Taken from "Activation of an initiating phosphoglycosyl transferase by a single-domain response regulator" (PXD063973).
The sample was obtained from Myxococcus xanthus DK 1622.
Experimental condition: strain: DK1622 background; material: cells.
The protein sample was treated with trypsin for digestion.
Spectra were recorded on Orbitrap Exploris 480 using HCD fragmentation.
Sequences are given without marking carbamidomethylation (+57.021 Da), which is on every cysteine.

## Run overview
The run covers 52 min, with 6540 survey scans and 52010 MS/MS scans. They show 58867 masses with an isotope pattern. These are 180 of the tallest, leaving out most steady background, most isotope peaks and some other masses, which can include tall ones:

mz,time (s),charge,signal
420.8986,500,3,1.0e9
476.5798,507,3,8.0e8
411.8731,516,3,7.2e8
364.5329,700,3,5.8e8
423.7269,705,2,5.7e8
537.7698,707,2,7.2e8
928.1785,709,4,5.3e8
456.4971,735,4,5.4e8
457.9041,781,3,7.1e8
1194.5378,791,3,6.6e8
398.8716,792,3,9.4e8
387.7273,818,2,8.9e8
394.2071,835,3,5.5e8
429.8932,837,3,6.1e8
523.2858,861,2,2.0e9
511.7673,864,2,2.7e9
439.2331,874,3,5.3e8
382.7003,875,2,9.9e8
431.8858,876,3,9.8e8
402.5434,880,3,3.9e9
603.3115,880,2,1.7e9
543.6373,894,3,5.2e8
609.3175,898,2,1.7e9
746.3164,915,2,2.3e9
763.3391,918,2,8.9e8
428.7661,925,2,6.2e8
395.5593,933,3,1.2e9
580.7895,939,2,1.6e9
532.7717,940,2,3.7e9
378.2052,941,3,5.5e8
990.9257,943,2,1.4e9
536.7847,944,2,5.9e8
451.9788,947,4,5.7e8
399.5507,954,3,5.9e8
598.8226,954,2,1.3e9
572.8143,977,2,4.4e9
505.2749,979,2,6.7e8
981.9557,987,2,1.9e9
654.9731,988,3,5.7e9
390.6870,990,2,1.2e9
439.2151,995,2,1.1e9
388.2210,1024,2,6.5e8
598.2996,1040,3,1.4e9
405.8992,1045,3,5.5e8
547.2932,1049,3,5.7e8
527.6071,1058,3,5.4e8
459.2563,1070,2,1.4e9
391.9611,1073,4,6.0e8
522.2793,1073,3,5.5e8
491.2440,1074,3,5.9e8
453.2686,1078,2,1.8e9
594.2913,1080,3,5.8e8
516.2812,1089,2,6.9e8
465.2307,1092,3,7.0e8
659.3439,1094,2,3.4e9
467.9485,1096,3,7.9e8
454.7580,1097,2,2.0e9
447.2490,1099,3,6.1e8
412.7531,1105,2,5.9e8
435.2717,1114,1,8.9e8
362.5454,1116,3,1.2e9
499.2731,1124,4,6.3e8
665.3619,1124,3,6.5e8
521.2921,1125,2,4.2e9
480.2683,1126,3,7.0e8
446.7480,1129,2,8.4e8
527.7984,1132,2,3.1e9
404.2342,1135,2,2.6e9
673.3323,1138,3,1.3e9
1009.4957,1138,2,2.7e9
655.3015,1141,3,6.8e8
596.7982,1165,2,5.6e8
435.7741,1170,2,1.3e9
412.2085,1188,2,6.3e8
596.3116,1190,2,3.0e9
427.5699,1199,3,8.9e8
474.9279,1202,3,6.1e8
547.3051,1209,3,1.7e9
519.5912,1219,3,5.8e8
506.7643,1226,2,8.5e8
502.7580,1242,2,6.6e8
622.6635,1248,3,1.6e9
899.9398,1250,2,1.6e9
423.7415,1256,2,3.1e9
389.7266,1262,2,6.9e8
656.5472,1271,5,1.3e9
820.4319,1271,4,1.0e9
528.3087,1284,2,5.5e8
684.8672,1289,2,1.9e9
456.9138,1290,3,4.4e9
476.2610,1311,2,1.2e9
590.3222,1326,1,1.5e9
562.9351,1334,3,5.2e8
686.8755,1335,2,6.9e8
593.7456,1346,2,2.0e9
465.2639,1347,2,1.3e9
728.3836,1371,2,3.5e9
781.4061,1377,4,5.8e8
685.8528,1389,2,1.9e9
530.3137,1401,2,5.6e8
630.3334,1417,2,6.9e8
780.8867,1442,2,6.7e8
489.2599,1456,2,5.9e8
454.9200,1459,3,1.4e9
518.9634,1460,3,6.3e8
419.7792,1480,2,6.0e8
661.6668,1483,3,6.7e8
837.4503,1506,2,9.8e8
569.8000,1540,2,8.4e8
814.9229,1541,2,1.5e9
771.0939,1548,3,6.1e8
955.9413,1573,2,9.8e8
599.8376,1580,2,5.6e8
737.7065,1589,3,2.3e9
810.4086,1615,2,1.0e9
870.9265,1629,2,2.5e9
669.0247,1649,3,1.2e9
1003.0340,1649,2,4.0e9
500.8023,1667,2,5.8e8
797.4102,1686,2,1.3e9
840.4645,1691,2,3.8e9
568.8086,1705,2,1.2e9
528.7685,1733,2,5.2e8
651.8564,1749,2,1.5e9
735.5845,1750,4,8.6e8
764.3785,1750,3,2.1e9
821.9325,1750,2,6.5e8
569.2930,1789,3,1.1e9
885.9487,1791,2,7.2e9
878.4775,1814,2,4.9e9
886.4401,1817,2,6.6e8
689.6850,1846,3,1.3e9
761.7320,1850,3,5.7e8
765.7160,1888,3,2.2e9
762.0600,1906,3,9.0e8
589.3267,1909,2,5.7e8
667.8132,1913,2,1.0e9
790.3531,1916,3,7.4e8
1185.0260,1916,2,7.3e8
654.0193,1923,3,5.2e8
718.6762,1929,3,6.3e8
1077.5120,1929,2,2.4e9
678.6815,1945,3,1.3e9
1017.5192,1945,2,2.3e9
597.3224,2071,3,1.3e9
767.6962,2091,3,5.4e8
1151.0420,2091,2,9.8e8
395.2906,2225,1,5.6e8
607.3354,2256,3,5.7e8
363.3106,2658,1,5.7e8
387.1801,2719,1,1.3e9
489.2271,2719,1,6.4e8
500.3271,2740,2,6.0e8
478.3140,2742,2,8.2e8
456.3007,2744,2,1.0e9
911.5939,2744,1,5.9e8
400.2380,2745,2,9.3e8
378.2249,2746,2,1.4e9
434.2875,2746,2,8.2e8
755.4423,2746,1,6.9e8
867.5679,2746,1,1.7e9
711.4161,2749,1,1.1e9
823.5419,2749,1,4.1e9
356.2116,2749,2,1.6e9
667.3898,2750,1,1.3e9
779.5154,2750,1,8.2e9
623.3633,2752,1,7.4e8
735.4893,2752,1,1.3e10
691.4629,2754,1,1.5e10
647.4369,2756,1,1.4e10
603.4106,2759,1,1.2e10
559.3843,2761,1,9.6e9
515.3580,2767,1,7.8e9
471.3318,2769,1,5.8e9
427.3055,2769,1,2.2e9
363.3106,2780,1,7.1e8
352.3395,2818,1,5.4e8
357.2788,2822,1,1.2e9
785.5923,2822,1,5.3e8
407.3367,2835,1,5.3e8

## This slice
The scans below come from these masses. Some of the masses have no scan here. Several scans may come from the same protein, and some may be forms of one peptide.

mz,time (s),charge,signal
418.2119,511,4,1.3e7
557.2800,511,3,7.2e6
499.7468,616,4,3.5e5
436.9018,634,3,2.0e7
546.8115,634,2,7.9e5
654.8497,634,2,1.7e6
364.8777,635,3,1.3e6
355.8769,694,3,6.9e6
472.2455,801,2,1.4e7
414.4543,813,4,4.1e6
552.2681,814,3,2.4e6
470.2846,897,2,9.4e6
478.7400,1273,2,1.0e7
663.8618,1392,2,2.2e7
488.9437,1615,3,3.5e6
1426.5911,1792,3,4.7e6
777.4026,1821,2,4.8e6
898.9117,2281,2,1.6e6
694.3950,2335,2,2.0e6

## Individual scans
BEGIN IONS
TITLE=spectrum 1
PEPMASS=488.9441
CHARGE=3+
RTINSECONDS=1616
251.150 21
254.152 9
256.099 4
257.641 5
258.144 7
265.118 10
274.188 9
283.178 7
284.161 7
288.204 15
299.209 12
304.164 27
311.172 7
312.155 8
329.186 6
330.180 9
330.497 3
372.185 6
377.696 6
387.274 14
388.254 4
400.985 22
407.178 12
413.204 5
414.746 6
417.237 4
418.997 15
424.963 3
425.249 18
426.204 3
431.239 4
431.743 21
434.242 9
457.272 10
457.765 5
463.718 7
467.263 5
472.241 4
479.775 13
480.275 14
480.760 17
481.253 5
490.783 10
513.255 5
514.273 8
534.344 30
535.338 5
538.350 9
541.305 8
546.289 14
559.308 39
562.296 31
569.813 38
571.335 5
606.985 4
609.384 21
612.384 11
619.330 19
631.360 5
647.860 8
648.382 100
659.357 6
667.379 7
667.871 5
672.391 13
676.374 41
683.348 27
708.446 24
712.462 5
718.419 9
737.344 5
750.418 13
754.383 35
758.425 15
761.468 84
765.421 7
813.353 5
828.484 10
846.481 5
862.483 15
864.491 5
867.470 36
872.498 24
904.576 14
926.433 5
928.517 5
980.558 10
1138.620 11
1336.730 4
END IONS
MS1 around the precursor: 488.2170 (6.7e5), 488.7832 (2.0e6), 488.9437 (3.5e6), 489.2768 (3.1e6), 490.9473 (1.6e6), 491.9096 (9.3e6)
Fragment matches: 304.164 is y2 +ER; 546.289 is y4 +EI; 683.348 is y5 +H; 754.383 is y6 +A; 377.696 is y6^2; 867.470 is y7 +L; 434.242 is y7^2; 980.558 is y8 +I; 490.783 is y8^2; 541.305 is y9^2 +T; 1138.620 is y10 +G; 569.813 is y10^2; 647.860 is y12^2 +GV; 676.374 is y13^2 +G; 467.263 is b6-H2O; 258.144 is VGT internal
Top hit: LGGVGTILAHEIER 99%
Protein: ATP-dependent 6-phosphofructokinase (pfkA, Q1CYM6)
Probable second peptide in the scan: NTLNFVLR, charge 2, m/z 488.78; its peaks: 288.204 is y2; 387.274 is y3; 534.344 is y4; 648.382 is y5; 761.468 is y6

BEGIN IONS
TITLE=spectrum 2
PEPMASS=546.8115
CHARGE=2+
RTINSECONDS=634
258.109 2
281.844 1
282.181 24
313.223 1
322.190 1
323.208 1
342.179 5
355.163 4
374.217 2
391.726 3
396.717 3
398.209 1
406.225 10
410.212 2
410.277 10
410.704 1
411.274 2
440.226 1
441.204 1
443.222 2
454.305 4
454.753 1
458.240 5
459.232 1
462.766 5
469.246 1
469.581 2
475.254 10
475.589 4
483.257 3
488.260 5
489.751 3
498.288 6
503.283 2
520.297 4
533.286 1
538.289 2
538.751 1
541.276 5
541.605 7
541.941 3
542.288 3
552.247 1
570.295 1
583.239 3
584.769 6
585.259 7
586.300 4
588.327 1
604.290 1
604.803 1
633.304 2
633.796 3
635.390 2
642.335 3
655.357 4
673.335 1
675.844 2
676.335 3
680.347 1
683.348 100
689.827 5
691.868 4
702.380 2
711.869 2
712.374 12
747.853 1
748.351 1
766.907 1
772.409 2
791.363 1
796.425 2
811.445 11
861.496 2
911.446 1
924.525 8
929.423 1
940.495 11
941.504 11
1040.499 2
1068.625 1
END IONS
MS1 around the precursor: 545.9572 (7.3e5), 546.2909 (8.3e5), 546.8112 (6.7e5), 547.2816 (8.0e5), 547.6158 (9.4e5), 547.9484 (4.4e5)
Fragment matches: 458.240 is y4; 586.300 is y5 +Q; 683.348 is y6 +P; 342.179 is y6^2; 811.445 is y7 +K; 406.225 is y7^2; 924.525 is y8 +L; 462.766 is y8^2; 498.288 is y9^2 +A; 282.181 is b3 +PAL; 410.277 is b4 +K; 635.390 is b6 +PQ; 861.496 is b8 +PE; 440.226 is y4-H2O; 441.204 is y4-NH3; 313.223 is ALK internal; 355.163 is QPE internal
Top hit: PALKPQPEGR 99%
Protein: Conserved domain protein (MXAN_5724, Q1D0G1)

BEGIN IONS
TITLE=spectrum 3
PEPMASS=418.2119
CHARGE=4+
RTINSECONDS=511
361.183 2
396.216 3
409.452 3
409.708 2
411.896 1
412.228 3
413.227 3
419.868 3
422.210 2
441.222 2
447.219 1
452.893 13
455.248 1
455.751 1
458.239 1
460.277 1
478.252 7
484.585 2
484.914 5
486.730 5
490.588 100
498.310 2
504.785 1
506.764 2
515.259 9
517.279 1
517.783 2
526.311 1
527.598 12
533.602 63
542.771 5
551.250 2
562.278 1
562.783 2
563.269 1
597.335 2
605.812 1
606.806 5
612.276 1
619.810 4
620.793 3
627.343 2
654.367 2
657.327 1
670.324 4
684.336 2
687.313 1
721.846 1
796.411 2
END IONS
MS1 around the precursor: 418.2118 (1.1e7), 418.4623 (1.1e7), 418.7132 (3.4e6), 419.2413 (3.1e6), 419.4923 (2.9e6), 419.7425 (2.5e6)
Fragment matches: 361.183 is y3 +EGR; 458.239 is y4 +P; 515.259 is y5 +G; 687.313 is y7 +GD; 422.210 is y8^2 +R; 486.730 is y9^2 +E; 551.250 is y10^2 +E; 419.868 is y11^3 +R; 452.893 is y12^3 +V; 490.588 is y13^3 +I; 533.602 is y14^3 +E; 606.806 is b11^2; 612.276 is y6-H2O; 620.793 is y11-NH3^2; 670.324 is y12-NH3^2
Top hit: AEIVREERGDGPEGR 99%
Protein: PilZ domain-containing protein (MXAN_2649, Q1D905)

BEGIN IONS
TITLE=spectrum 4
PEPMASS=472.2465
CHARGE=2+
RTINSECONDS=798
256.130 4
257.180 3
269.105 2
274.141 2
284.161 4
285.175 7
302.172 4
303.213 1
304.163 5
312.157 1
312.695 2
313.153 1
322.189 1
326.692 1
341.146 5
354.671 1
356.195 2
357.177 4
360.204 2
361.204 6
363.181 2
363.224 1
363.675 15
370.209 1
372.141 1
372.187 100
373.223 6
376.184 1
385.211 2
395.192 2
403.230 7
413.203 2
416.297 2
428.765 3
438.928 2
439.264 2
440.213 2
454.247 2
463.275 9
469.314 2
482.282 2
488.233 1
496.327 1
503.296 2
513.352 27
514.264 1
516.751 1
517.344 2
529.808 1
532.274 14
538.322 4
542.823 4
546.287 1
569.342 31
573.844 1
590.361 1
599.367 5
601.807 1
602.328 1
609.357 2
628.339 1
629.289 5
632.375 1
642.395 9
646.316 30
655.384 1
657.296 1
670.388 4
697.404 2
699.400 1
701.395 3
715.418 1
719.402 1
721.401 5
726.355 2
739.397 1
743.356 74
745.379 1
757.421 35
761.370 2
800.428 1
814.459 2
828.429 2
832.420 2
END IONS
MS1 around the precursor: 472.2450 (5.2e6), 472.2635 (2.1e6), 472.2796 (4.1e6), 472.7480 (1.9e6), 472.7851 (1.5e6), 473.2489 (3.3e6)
Fragment matches: 304.163 is y2 +ER; 403.230 is y3 +V; 532.274 is y4 +E; 646.316 is y5 +N; 372.187 is y6^2 +P; 514.264 is y4-H2O; 629.289 is y5-NH3; 363.181 is y6-H2O^2; 363.675 is y6-NH3^2; 395.192 is b4-NH3; 341.146 is PNE internal; 440.213 is PNEV internal
Top hit: SLPNEVER 99%
Protein: PilZ domain-containing protein (MXAN_2649, Q1D905)
Probable second peptide in the scan: SLTEPLKR, charge 2, m/z 472.28; its peaks: 302.172 is b3; 303.213 is y2; 416.297 is y3; 513.352 is y4; 642.395 is y5

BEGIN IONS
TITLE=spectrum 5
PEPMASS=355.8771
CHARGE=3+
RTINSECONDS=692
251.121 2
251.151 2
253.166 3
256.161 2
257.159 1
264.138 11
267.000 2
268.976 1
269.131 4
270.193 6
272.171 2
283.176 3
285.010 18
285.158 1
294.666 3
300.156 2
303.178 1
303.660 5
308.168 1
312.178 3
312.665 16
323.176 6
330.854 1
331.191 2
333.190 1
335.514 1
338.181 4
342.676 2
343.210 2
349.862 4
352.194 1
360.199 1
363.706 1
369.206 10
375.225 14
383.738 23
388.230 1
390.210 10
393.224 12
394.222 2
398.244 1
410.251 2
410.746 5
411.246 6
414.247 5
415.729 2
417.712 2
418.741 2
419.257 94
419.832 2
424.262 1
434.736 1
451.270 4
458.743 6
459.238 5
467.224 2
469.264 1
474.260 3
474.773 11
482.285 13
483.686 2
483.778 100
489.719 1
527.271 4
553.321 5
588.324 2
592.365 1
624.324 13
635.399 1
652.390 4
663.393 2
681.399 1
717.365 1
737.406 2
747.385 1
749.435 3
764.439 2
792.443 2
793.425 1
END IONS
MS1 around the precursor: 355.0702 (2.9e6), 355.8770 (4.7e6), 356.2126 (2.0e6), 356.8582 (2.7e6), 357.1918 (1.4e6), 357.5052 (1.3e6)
Fragment matches: 343.210 is y3 +PAR; 414.247 is y4 +A; 383.738 is y7^2 +PVR; 256.161 is y7^3; 419.257 is y8^2 +A; 483.778 is y9^2 +E; 300.156 is b3 +VEA; 553.321 is y5-NH3; 749.435 is y7-NH3; 375.225 is y7-NH3^2; 410.746 is y8-NH3^2; 474.773 is y9-H2O^2
Top hit: VEAPVRAPAR 99%
Protein: PilZ domain-containing protein (MXAN_2649, Q1D905)
Probable second peptide in the scan: GATVLPHGTGR, charge 3, m/z 355.86; its peaks: 333.190 is y3; 390.210 is y4; 527.271 is y5; 624.324 is y6; 737.406 is y7

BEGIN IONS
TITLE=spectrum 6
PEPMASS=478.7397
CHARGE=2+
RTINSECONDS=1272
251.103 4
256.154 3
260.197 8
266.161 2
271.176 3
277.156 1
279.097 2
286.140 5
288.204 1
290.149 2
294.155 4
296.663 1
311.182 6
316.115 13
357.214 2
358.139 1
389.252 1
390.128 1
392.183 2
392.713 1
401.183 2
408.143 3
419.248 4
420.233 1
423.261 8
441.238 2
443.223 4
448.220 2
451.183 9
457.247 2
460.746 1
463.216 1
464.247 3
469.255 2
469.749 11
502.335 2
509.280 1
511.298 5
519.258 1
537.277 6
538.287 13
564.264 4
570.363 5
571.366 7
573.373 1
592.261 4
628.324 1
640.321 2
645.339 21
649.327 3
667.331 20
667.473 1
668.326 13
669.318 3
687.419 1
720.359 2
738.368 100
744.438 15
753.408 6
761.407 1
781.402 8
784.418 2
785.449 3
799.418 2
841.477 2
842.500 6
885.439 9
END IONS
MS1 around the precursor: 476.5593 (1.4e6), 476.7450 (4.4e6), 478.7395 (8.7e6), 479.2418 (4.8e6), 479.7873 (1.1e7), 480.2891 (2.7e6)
Fragment matches: 260.197 is y2 +LK; 423.261 is y3 +Y; 538.287 is y4 +D; 667.331 is y5 +E; 738.368 is y6 +A; 885.439 is y7 +F; 443.223 is y7^2; 290.149 is b3 +AFA; 649.327 is y5-H2O; 720.359 is y6-H2O; 401.183 is b4-H2O; 251.103 is DY-CO internal; 277.156 is YL internal; 279.097 is DY internal; 316.115 is AED internal; 390.128 is EDY-H2O internal; 392.183 is DYL internal; 408.143 is EDY internal
Top hit: AFAEDYLK 99%
Protein: PilZ domain-containing protein (MXAN_2649, Q1D905)

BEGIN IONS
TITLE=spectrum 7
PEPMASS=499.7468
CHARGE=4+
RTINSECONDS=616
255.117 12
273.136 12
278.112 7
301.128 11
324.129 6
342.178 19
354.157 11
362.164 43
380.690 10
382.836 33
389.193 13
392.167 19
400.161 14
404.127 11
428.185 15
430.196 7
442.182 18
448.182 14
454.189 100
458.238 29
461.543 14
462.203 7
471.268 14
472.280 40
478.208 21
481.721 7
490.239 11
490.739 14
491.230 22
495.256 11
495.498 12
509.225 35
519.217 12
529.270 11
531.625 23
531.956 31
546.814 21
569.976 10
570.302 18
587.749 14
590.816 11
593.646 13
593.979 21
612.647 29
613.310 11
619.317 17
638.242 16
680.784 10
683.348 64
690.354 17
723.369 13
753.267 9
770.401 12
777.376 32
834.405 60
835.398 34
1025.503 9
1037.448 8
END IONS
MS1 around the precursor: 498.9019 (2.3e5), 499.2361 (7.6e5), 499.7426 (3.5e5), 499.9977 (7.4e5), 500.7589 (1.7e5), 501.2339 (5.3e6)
Against scan 2, this peptide measures about 903.35 Da heavier. Shared peaks include that scan's y4, y6 and y6^2.
Fragment matches: 458.238 is y4; 683.348 is y6 +PQ; 342.178 is y6^2; 546.814 is y10^2; 531.625 is y14^3; 593.646 is y16^3 +AD; 612.647 is y17^3 +G; 404.127 is b4; 400.161 is b7-H2O^2; 495.498 is precursor-NH3^4; 531.956 is y14^3+i; 593.979 is y16^3+i
Top hit: CGADQRESPALKPQPEGR 90%
Protein: Conserved domain protein (MXAN_5724, Q1D0G1)

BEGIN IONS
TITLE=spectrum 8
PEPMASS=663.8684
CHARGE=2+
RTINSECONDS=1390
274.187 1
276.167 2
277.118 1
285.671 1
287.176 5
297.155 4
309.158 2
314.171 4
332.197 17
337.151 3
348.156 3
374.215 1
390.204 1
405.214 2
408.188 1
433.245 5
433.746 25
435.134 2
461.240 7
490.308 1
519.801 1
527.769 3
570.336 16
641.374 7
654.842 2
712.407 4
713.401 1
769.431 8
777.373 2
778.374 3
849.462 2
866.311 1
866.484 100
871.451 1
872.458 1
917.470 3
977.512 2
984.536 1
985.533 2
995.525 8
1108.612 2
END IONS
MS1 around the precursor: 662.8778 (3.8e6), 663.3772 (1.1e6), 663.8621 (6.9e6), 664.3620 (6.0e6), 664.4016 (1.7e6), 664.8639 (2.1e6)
Fragment matches: 374.215 is y3 +QAR; 570.336 is y5 +PV; 641.374 is y6 +A; 712.407 is y7 +A; 769.431 is y8 +G; 866.484 is y9 +P; 433.746 is y9^2; 995.525 is y10 +E; 1108.612 is y11 +L; 332.197 is b3 +FAL; 461.240 is b4 +E; 849.462 is y9-NH3; 977.512 is y10-H2O; 433.245 is a4; 297.155 is PGAA internal; 314.171 is ALE internal
Top hit: FALEPGAAPVQAR 90%
Protein: PilZ domain-containing protein (MXAN_2649, Q1D905)

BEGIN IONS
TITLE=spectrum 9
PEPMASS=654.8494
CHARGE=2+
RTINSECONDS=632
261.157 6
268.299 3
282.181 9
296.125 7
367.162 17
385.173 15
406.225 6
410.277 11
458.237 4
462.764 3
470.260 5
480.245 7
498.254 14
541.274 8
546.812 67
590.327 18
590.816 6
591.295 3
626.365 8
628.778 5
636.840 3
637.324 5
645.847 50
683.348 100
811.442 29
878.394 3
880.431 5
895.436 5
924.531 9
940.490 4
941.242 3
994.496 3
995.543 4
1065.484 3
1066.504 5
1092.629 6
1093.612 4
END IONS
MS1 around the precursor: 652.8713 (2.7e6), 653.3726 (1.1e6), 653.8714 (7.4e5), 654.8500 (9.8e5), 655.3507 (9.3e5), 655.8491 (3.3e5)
Against scan 2, the neutral mass is about 216.08 Da heavier. The two peak together, so the shorter may have broken off the longer in the ion source. Shared peaks include scan 2's y4, y6, y7, y7^2, y8 and y8^2. Moved by the same mass: scan 2's b3 to 498.254 (b5 here).
Fragment matches: 458.237 is y4; 683.348 is y6 +PQ; 811.442 is y7 +K; 406.225 is y7^2; 924.531 is y8 +L; 462.764 is y8^2; 1092.629 is y10 +PA; 546.812 is y10^2; 590.327 is y11^2 +S; 385.173 is b4; 498.254 is b5 +L; 296.125 is b3-H2O; 367.162 is b4-H2O; 480.245 is b5-H2O; 470.260 is a5; 645.847 is precursor-H2O^2; 282.181 is PAL internal; 410.277 is PALK internal
Top hit: ESPALKPQPEGR 99%
Protein: Conserved domain protein (MXAN_5724, Q1D0G1)

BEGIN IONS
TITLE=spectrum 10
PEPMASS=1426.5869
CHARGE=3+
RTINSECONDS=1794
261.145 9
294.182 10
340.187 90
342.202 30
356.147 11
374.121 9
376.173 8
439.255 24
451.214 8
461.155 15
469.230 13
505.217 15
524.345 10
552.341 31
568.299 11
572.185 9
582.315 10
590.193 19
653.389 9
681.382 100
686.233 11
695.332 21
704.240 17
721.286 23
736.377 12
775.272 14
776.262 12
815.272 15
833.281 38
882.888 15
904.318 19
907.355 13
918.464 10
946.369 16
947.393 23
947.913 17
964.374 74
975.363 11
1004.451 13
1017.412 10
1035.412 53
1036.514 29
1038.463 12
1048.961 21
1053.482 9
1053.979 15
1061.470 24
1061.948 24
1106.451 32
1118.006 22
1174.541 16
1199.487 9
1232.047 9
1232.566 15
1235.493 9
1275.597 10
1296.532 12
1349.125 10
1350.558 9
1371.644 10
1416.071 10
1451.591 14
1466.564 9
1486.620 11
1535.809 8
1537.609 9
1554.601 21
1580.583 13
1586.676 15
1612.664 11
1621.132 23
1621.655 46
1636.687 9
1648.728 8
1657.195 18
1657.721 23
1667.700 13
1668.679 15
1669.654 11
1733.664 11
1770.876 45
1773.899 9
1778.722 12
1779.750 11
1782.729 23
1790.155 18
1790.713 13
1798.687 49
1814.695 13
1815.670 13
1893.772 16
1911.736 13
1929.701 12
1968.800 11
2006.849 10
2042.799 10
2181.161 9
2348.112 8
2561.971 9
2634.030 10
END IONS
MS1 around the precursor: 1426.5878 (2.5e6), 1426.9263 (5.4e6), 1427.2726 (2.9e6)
Fragment matches: 261.145 is y2 +EI; 376.173 is y3 +D; 505.217 is y4 +E; 721.286 is y6 +SE; 907.355 is y8 +GE; 964.374 is y9 +G; 1035.412 is y10 +A; 1106.451 is y11 +A; 1235.493 is y12 +E; 1580.583 is y15 +DDD; 1814.695 is y17 +SF; 1929.701 is y18 +D; 2042.799 is y19 +L; 1621.132 is y30^2; 1798.687 is y33^2 +PEE; 342.202 is b3 +VIE; 439.255 is b4 +P; 552.341 is b5 +I; 681.382 is b6 +E; 1036.514 is b9 +PEE; 1053.482 is b19^2; 1118.006 is b20^2 +E; 2348.112 is b21 +L; 1174.541 is b21^2; 1232.047 is b22^2 +D; 1275.597 is b23^2 +S; 1349.125 is b24^2 +F; 1621.655 is b29^2; 1657.195 is b30^2 +A; 1778.722 is b33^2 +GGE; 946.369 is y9-H2O; 1017.412 is y10-H2O; 1790.155 is y33-NH3^2; 1612.664 is b29-H2O^2; 524.345 is a5; 653.389 is a6; 340.187 is IEP internal; 356.147 is EPE internal; 374.121 is EDE internal; 461.155 is SEED internal; 469.230 is EPIE internal; 1053.979 is b19^2+i
Top hit: VIEPIEPEEPAGRGEDEEEELDSFDDDEAAGGESEEDEI at M+1 90%
Protein: Conserved domain protein (MXAN_5724, Q1D0G1)

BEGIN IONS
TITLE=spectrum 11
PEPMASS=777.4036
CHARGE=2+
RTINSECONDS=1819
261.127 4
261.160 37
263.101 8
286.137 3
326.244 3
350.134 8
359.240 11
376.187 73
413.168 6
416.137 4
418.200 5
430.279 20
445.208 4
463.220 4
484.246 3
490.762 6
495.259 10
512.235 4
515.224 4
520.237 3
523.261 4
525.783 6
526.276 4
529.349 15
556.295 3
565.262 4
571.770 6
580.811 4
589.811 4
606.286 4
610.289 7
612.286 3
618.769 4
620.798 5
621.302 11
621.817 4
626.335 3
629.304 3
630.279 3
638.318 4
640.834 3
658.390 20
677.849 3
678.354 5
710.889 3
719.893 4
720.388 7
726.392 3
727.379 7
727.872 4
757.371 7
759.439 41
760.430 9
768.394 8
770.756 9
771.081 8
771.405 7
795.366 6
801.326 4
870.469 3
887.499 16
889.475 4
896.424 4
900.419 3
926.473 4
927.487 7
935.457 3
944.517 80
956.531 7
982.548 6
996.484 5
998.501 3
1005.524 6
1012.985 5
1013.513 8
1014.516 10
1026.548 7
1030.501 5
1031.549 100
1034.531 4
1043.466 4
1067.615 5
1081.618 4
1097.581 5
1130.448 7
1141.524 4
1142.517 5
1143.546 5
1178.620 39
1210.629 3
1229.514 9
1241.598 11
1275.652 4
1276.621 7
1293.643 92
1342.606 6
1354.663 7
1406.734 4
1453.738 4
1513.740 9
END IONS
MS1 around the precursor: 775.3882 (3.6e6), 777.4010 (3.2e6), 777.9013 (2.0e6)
Fragment matches: 359.240 is y3 +LAR; 430.279 is y4 +A; 529.349 is y5 +V; 658.390 is y6 +E; 759.439 is y7 +T; 887.499 is y8 +Q; 944.517 is y9 +G; 1031.549 is y10 +S; 1178.620 is y11 +F; 589.811 is y11^2; 1293.643 is y12 +D; 1406.734 is y13 +L; 261.160 is b2 +FL; 376.187 is b3 +D; 523.261 is b4 +F; 610.289 is b5 +S; 795.366 is b7 +GQ; 896.424 is b8 +T; 870.469 is y8-NH3; 927.487 is y9-NH3; 1014.516 is y10-NH3; 580.811 is y11-H2O^2; 1275.652 is y12-H2O; 1276.621 is y12-NH3; 638.318 is y12-H2O^2; 495.259 is a4; 768.394 is precursor-H2O^2; 263.101 is DF internal; 350.134 is DFS internal; 463.220 is LDFS internal
Top hit: FLDFSGQTEVALAR 99%
Protein: PilZ domain-containing protein (MXAN_2649, Q1D905)

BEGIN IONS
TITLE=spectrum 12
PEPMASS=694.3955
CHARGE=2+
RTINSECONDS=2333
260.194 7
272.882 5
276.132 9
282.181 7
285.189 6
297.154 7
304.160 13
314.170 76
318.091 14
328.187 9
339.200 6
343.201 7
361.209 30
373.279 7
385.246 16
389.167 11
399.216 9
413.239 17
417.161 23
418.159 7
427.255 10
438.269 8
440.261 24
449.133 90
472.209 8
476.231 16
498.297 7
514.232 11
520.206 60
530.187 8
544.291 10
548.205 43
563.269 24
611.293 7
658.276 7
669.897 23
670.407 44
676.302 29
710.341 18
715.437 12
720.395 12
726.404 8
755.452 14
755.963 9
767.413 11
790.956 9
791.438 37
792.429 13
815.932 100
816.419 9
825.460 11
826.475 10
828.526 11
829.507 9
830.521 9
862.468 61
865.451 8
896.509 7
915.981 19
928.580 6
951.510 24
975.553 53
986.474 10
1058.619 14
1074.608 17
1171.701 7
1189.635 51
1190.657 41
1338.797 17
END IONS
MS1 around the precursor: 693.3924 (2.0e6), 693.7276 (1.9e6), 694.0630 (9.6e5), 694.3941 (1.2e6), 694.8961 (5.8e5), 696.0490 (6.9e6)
Fragment matches: 260.194 is y2 +LK; 373.279 is y3 +L; 720.395 is y5 +W[+31.9898]E; 791.438 is y6 +A; 862.468 is y7 +A; 975.553 is y8 +L; 1074.608 is y9 +V; 1189.635 is y10 +D; 314.170 is b3 +VVD; 413.239 is b4 +V; 385.246 is a4; 328.187 is DVL internal; 427.255 is VDVL internal
Top hit: VVDVLAAW[+31.9898]ELLK 85%; else other 15%
Protein: PilZ domain-containing protein (MXAN_2649, Q1D905)

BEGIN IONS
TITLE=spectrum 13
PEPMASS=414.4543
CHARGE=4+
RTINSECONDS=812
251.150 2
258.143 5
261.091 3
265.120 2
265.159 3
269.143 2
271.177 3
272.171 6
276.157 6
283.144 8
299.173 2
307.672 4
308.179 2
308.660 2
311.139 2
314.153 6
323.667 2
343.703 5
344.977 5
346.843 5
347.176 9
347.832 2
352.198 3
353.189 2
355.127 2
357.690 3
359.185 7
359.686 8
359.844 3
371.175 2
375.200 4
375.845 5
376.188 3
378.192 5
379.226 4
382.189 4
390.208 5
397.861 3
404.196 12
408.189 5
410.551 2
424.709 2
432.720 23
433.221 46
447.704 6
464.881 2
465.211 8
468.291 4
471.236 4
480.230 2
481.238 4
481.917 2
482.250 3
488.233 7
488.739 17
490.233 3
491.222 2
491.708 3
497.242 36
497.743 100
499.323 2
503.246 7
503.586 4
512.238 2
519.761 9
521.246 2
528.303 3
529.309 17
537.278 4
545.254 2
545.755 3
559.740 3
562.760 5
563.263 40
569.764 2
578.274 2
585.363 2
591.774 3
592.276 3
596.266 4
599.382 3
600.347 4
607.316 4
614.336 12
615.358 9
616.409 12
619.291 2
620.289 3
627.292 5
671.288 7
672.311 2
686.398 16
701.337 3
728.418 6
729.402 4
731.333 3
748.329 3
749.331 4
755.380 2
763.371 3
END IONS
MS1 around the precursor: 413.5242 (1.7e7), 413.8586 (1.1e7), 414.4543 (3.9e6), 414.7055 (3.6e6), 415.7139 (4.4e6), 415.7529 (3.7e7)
Fragment matches: 404.196 is y3 +CPK; 614.336 is y5 +PI; 307.672 is y5^2; 410.551 is y10^3; 503.246 is y12^3 +YD; 311.139 is b2 +FY; 521.246 is b8^2; 347.832 is b8^3; 569.764 is b9^2 +P; 512.238 is b8-H2O^2; 283.144 is a2
Top hit: FYDM[+15.9949]KKPDPICPK 85%; else other 15%
Protein: Conserved domain protein (MXAN_5724, Q1D0G1)

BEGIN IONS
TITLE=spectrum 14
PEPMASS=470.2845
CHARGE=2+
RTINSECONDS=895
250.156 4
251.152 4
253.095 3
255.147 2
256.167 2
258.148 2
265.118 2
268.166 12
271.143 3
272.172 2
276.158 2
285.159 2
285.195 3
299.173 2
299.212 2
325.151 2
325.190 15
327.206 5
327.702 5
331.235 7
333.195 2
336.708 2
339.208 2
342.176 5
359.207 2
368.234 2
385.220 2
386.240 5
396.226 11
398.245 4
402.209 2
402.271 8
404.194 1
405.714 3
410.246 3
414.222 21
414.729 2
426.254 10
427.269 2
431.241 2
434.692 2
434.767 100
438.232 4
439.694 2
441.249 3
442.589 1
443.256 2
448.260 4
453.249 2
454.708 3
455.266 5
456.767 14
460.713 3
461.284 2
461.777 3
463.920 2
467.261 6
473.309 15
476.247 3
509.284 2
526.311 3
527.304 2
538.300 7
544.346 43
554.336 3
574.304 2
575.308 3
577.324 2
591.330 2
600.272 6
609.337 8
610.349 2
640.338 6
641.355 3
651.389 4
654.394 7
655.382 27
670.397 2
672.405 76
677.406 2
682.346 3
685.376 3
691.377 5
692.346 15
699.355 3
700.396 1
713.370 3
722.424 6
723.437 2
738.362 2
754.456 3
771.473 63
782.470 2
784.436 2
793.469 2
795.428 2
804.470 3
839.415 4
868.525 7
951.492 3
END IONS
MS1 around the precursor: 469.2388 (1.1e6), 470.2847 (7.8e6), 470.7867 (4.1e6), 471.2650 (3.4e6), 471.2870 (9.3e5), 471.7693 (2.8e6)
Fragment matches: 331.235 is y3 +LAK; 402.271 is y4 +A; 473.309 is y5 +A; 544.346 is y6 +A; 672.405 is y7 +Q; 336.708 is y7^2; 771.473 is y8 +V; 386.240 is y8^2; 868.525 is y9 +P; 434.767 is y9^2; 268.166 is b3 +APV; 396.226 is b4 +Q; 467.261 is b5 +A; 538.300 is b6 +A; 609.337 is b7 +A; 722.424 is b8 +L; 655.382 is y7-NH3; 426.254 is y9-NH3^2; 250.156 is b3-H2O; 591.330 is b7-H2O; 461.284 is precursor-H2O^2; 461.777 is precursor-NH3^2; 256.167 is AAL internal; 271.143 is QAA internal; 299.173 is VQA internal; 325.190 is PVQ internal; 327.206 is AAAL internal; 342.176 is QAAA internal
Top hit: APVQAAALAK 99%
Protein: PilZ domain-containing protein (MXAN_2649, Q1D905)

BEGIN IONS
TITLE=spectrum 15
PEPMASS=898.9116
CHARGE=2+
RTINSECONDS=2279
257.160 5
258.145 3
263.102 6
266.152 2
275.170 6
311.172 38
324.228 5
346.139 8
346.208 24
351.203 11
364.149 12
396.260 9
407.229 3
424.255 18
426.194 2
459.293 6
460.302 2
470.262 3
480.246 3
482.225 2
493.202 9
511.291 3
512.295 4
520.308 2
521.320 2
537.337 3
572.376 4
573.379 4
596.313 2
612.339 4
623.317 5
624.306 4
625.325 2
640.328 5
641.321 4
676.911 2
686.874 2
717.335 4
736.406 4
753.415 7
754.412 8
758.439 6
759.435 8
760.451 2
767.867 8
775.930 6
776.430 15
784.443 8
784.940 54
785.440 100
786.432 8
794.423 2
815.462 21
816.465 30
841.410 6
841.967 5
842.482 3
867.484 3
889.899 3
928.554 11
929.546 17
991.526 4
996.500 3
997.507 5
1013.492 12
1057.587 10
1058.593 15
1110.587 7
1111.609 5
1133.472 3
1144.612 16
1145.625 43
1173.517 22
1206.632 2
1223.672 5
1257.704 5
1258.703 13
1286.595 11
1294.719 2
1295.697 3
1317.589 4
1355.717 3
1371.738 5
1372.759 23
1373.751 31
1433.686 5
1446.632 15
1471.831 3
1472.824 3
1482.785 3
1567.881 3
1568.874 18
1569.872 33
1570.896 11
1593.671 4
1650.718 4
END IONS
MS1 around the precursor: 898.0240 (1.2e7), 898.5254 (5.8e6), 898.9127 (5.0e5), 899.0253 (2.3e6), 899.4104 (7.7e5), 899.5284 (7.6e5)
Fragment matches: none
Top hit: none found
A peptide near this m/z would explain some peaks: IIPVNLSELGGELIAQK, charge 2, m/z 897.52; its peaks: 275.170 is y2; 324.228 is b3; 346.208 is y3; 459.293 is y4; 537.337 is b5; 572.376 is y5; 758.439 is y7; 815.462 is y8; 1057.587 is y10; 1257.704 is y12

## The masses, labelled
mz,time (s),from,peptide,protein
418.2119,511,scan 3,AEIVREERGDGPEGR,PilZ domain-containing protein (Q1D905)
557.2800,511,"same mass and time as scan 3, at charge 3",AEIVREERGDGPEGR,PilZ domain-containing protein (Q1D905)
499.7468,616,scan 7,CGADQRESPALKPQPEGR,Conserved domain protein (Q1D0G1)
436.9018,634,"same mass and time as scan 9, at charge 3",ESPALKPQPEGR,Conserved domain protein (Q1D0G1)
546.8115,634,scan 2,PALKPQPEGR,Conserved domain protein (Q1D0G1)
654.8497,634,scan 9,ESPALKPQPEGR,Conserved domain protein (Q1D0G1)
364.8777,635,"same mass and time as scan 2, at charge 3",PALKPQPEGR,Conserved domain protein (Q1D0G1)
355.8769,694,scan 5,VEAPVRAPAR,PilZ domain-containing protein (Q1D905)
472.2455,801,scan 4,SLPNEVER,PilZ domain-containing protein (Q1D905)
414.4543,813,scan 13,FYDM[+15.9949]KKPDPICPK,Conserved domain protein (Q1D0G1)
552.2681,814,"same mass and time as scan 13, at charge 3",FYDM[+15.9949]KKPDPICPK,Conserved domain protein (Q1D0G1)
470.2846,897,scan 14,APVQAAALAK,PilZ domain-containing protein (Q1D905)
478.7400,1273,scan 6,AFAEDYLK,PilZ domain-containing protein (Q1D905)
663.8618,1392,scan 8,FALEPGAAPVQAR,PilZ domain-containing protein (Q1D905)
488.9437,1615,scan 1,LGGVGTILAHEIER,pfkA
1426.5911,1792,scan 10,VIEPIEPEEPAGRGEDEEEELDSFDDDEAAGGESEEDEI at M+1,Conserved domain protein (Q1D0G1)
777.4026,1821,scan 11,FLDFSGQTEVALAR,PilZ domain-containing protein (Q1D905)
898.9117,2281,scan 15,no label,-
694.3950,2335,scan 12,VVDVLAAW[+31.9898]ELLK,PilZ domain-containing protein (Q1D905)

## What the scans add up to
- Scans 2, 7, 9, 10 and 13: 5 peptides of Conserved domain protein (MXAN_5724, Q1D0G1). These scans cover residues 19-49 and 59-97 of its 97 residues.
- Scans 3, 4, 5, 6, 8, 11, 12 and 14: 8 peptides of PilZ domain-containing protein (MXAN_2649, Q1D905). These scans cover residues 15-34, 130-157, 164-177, 186-193 and 199-218 of its 229 residues.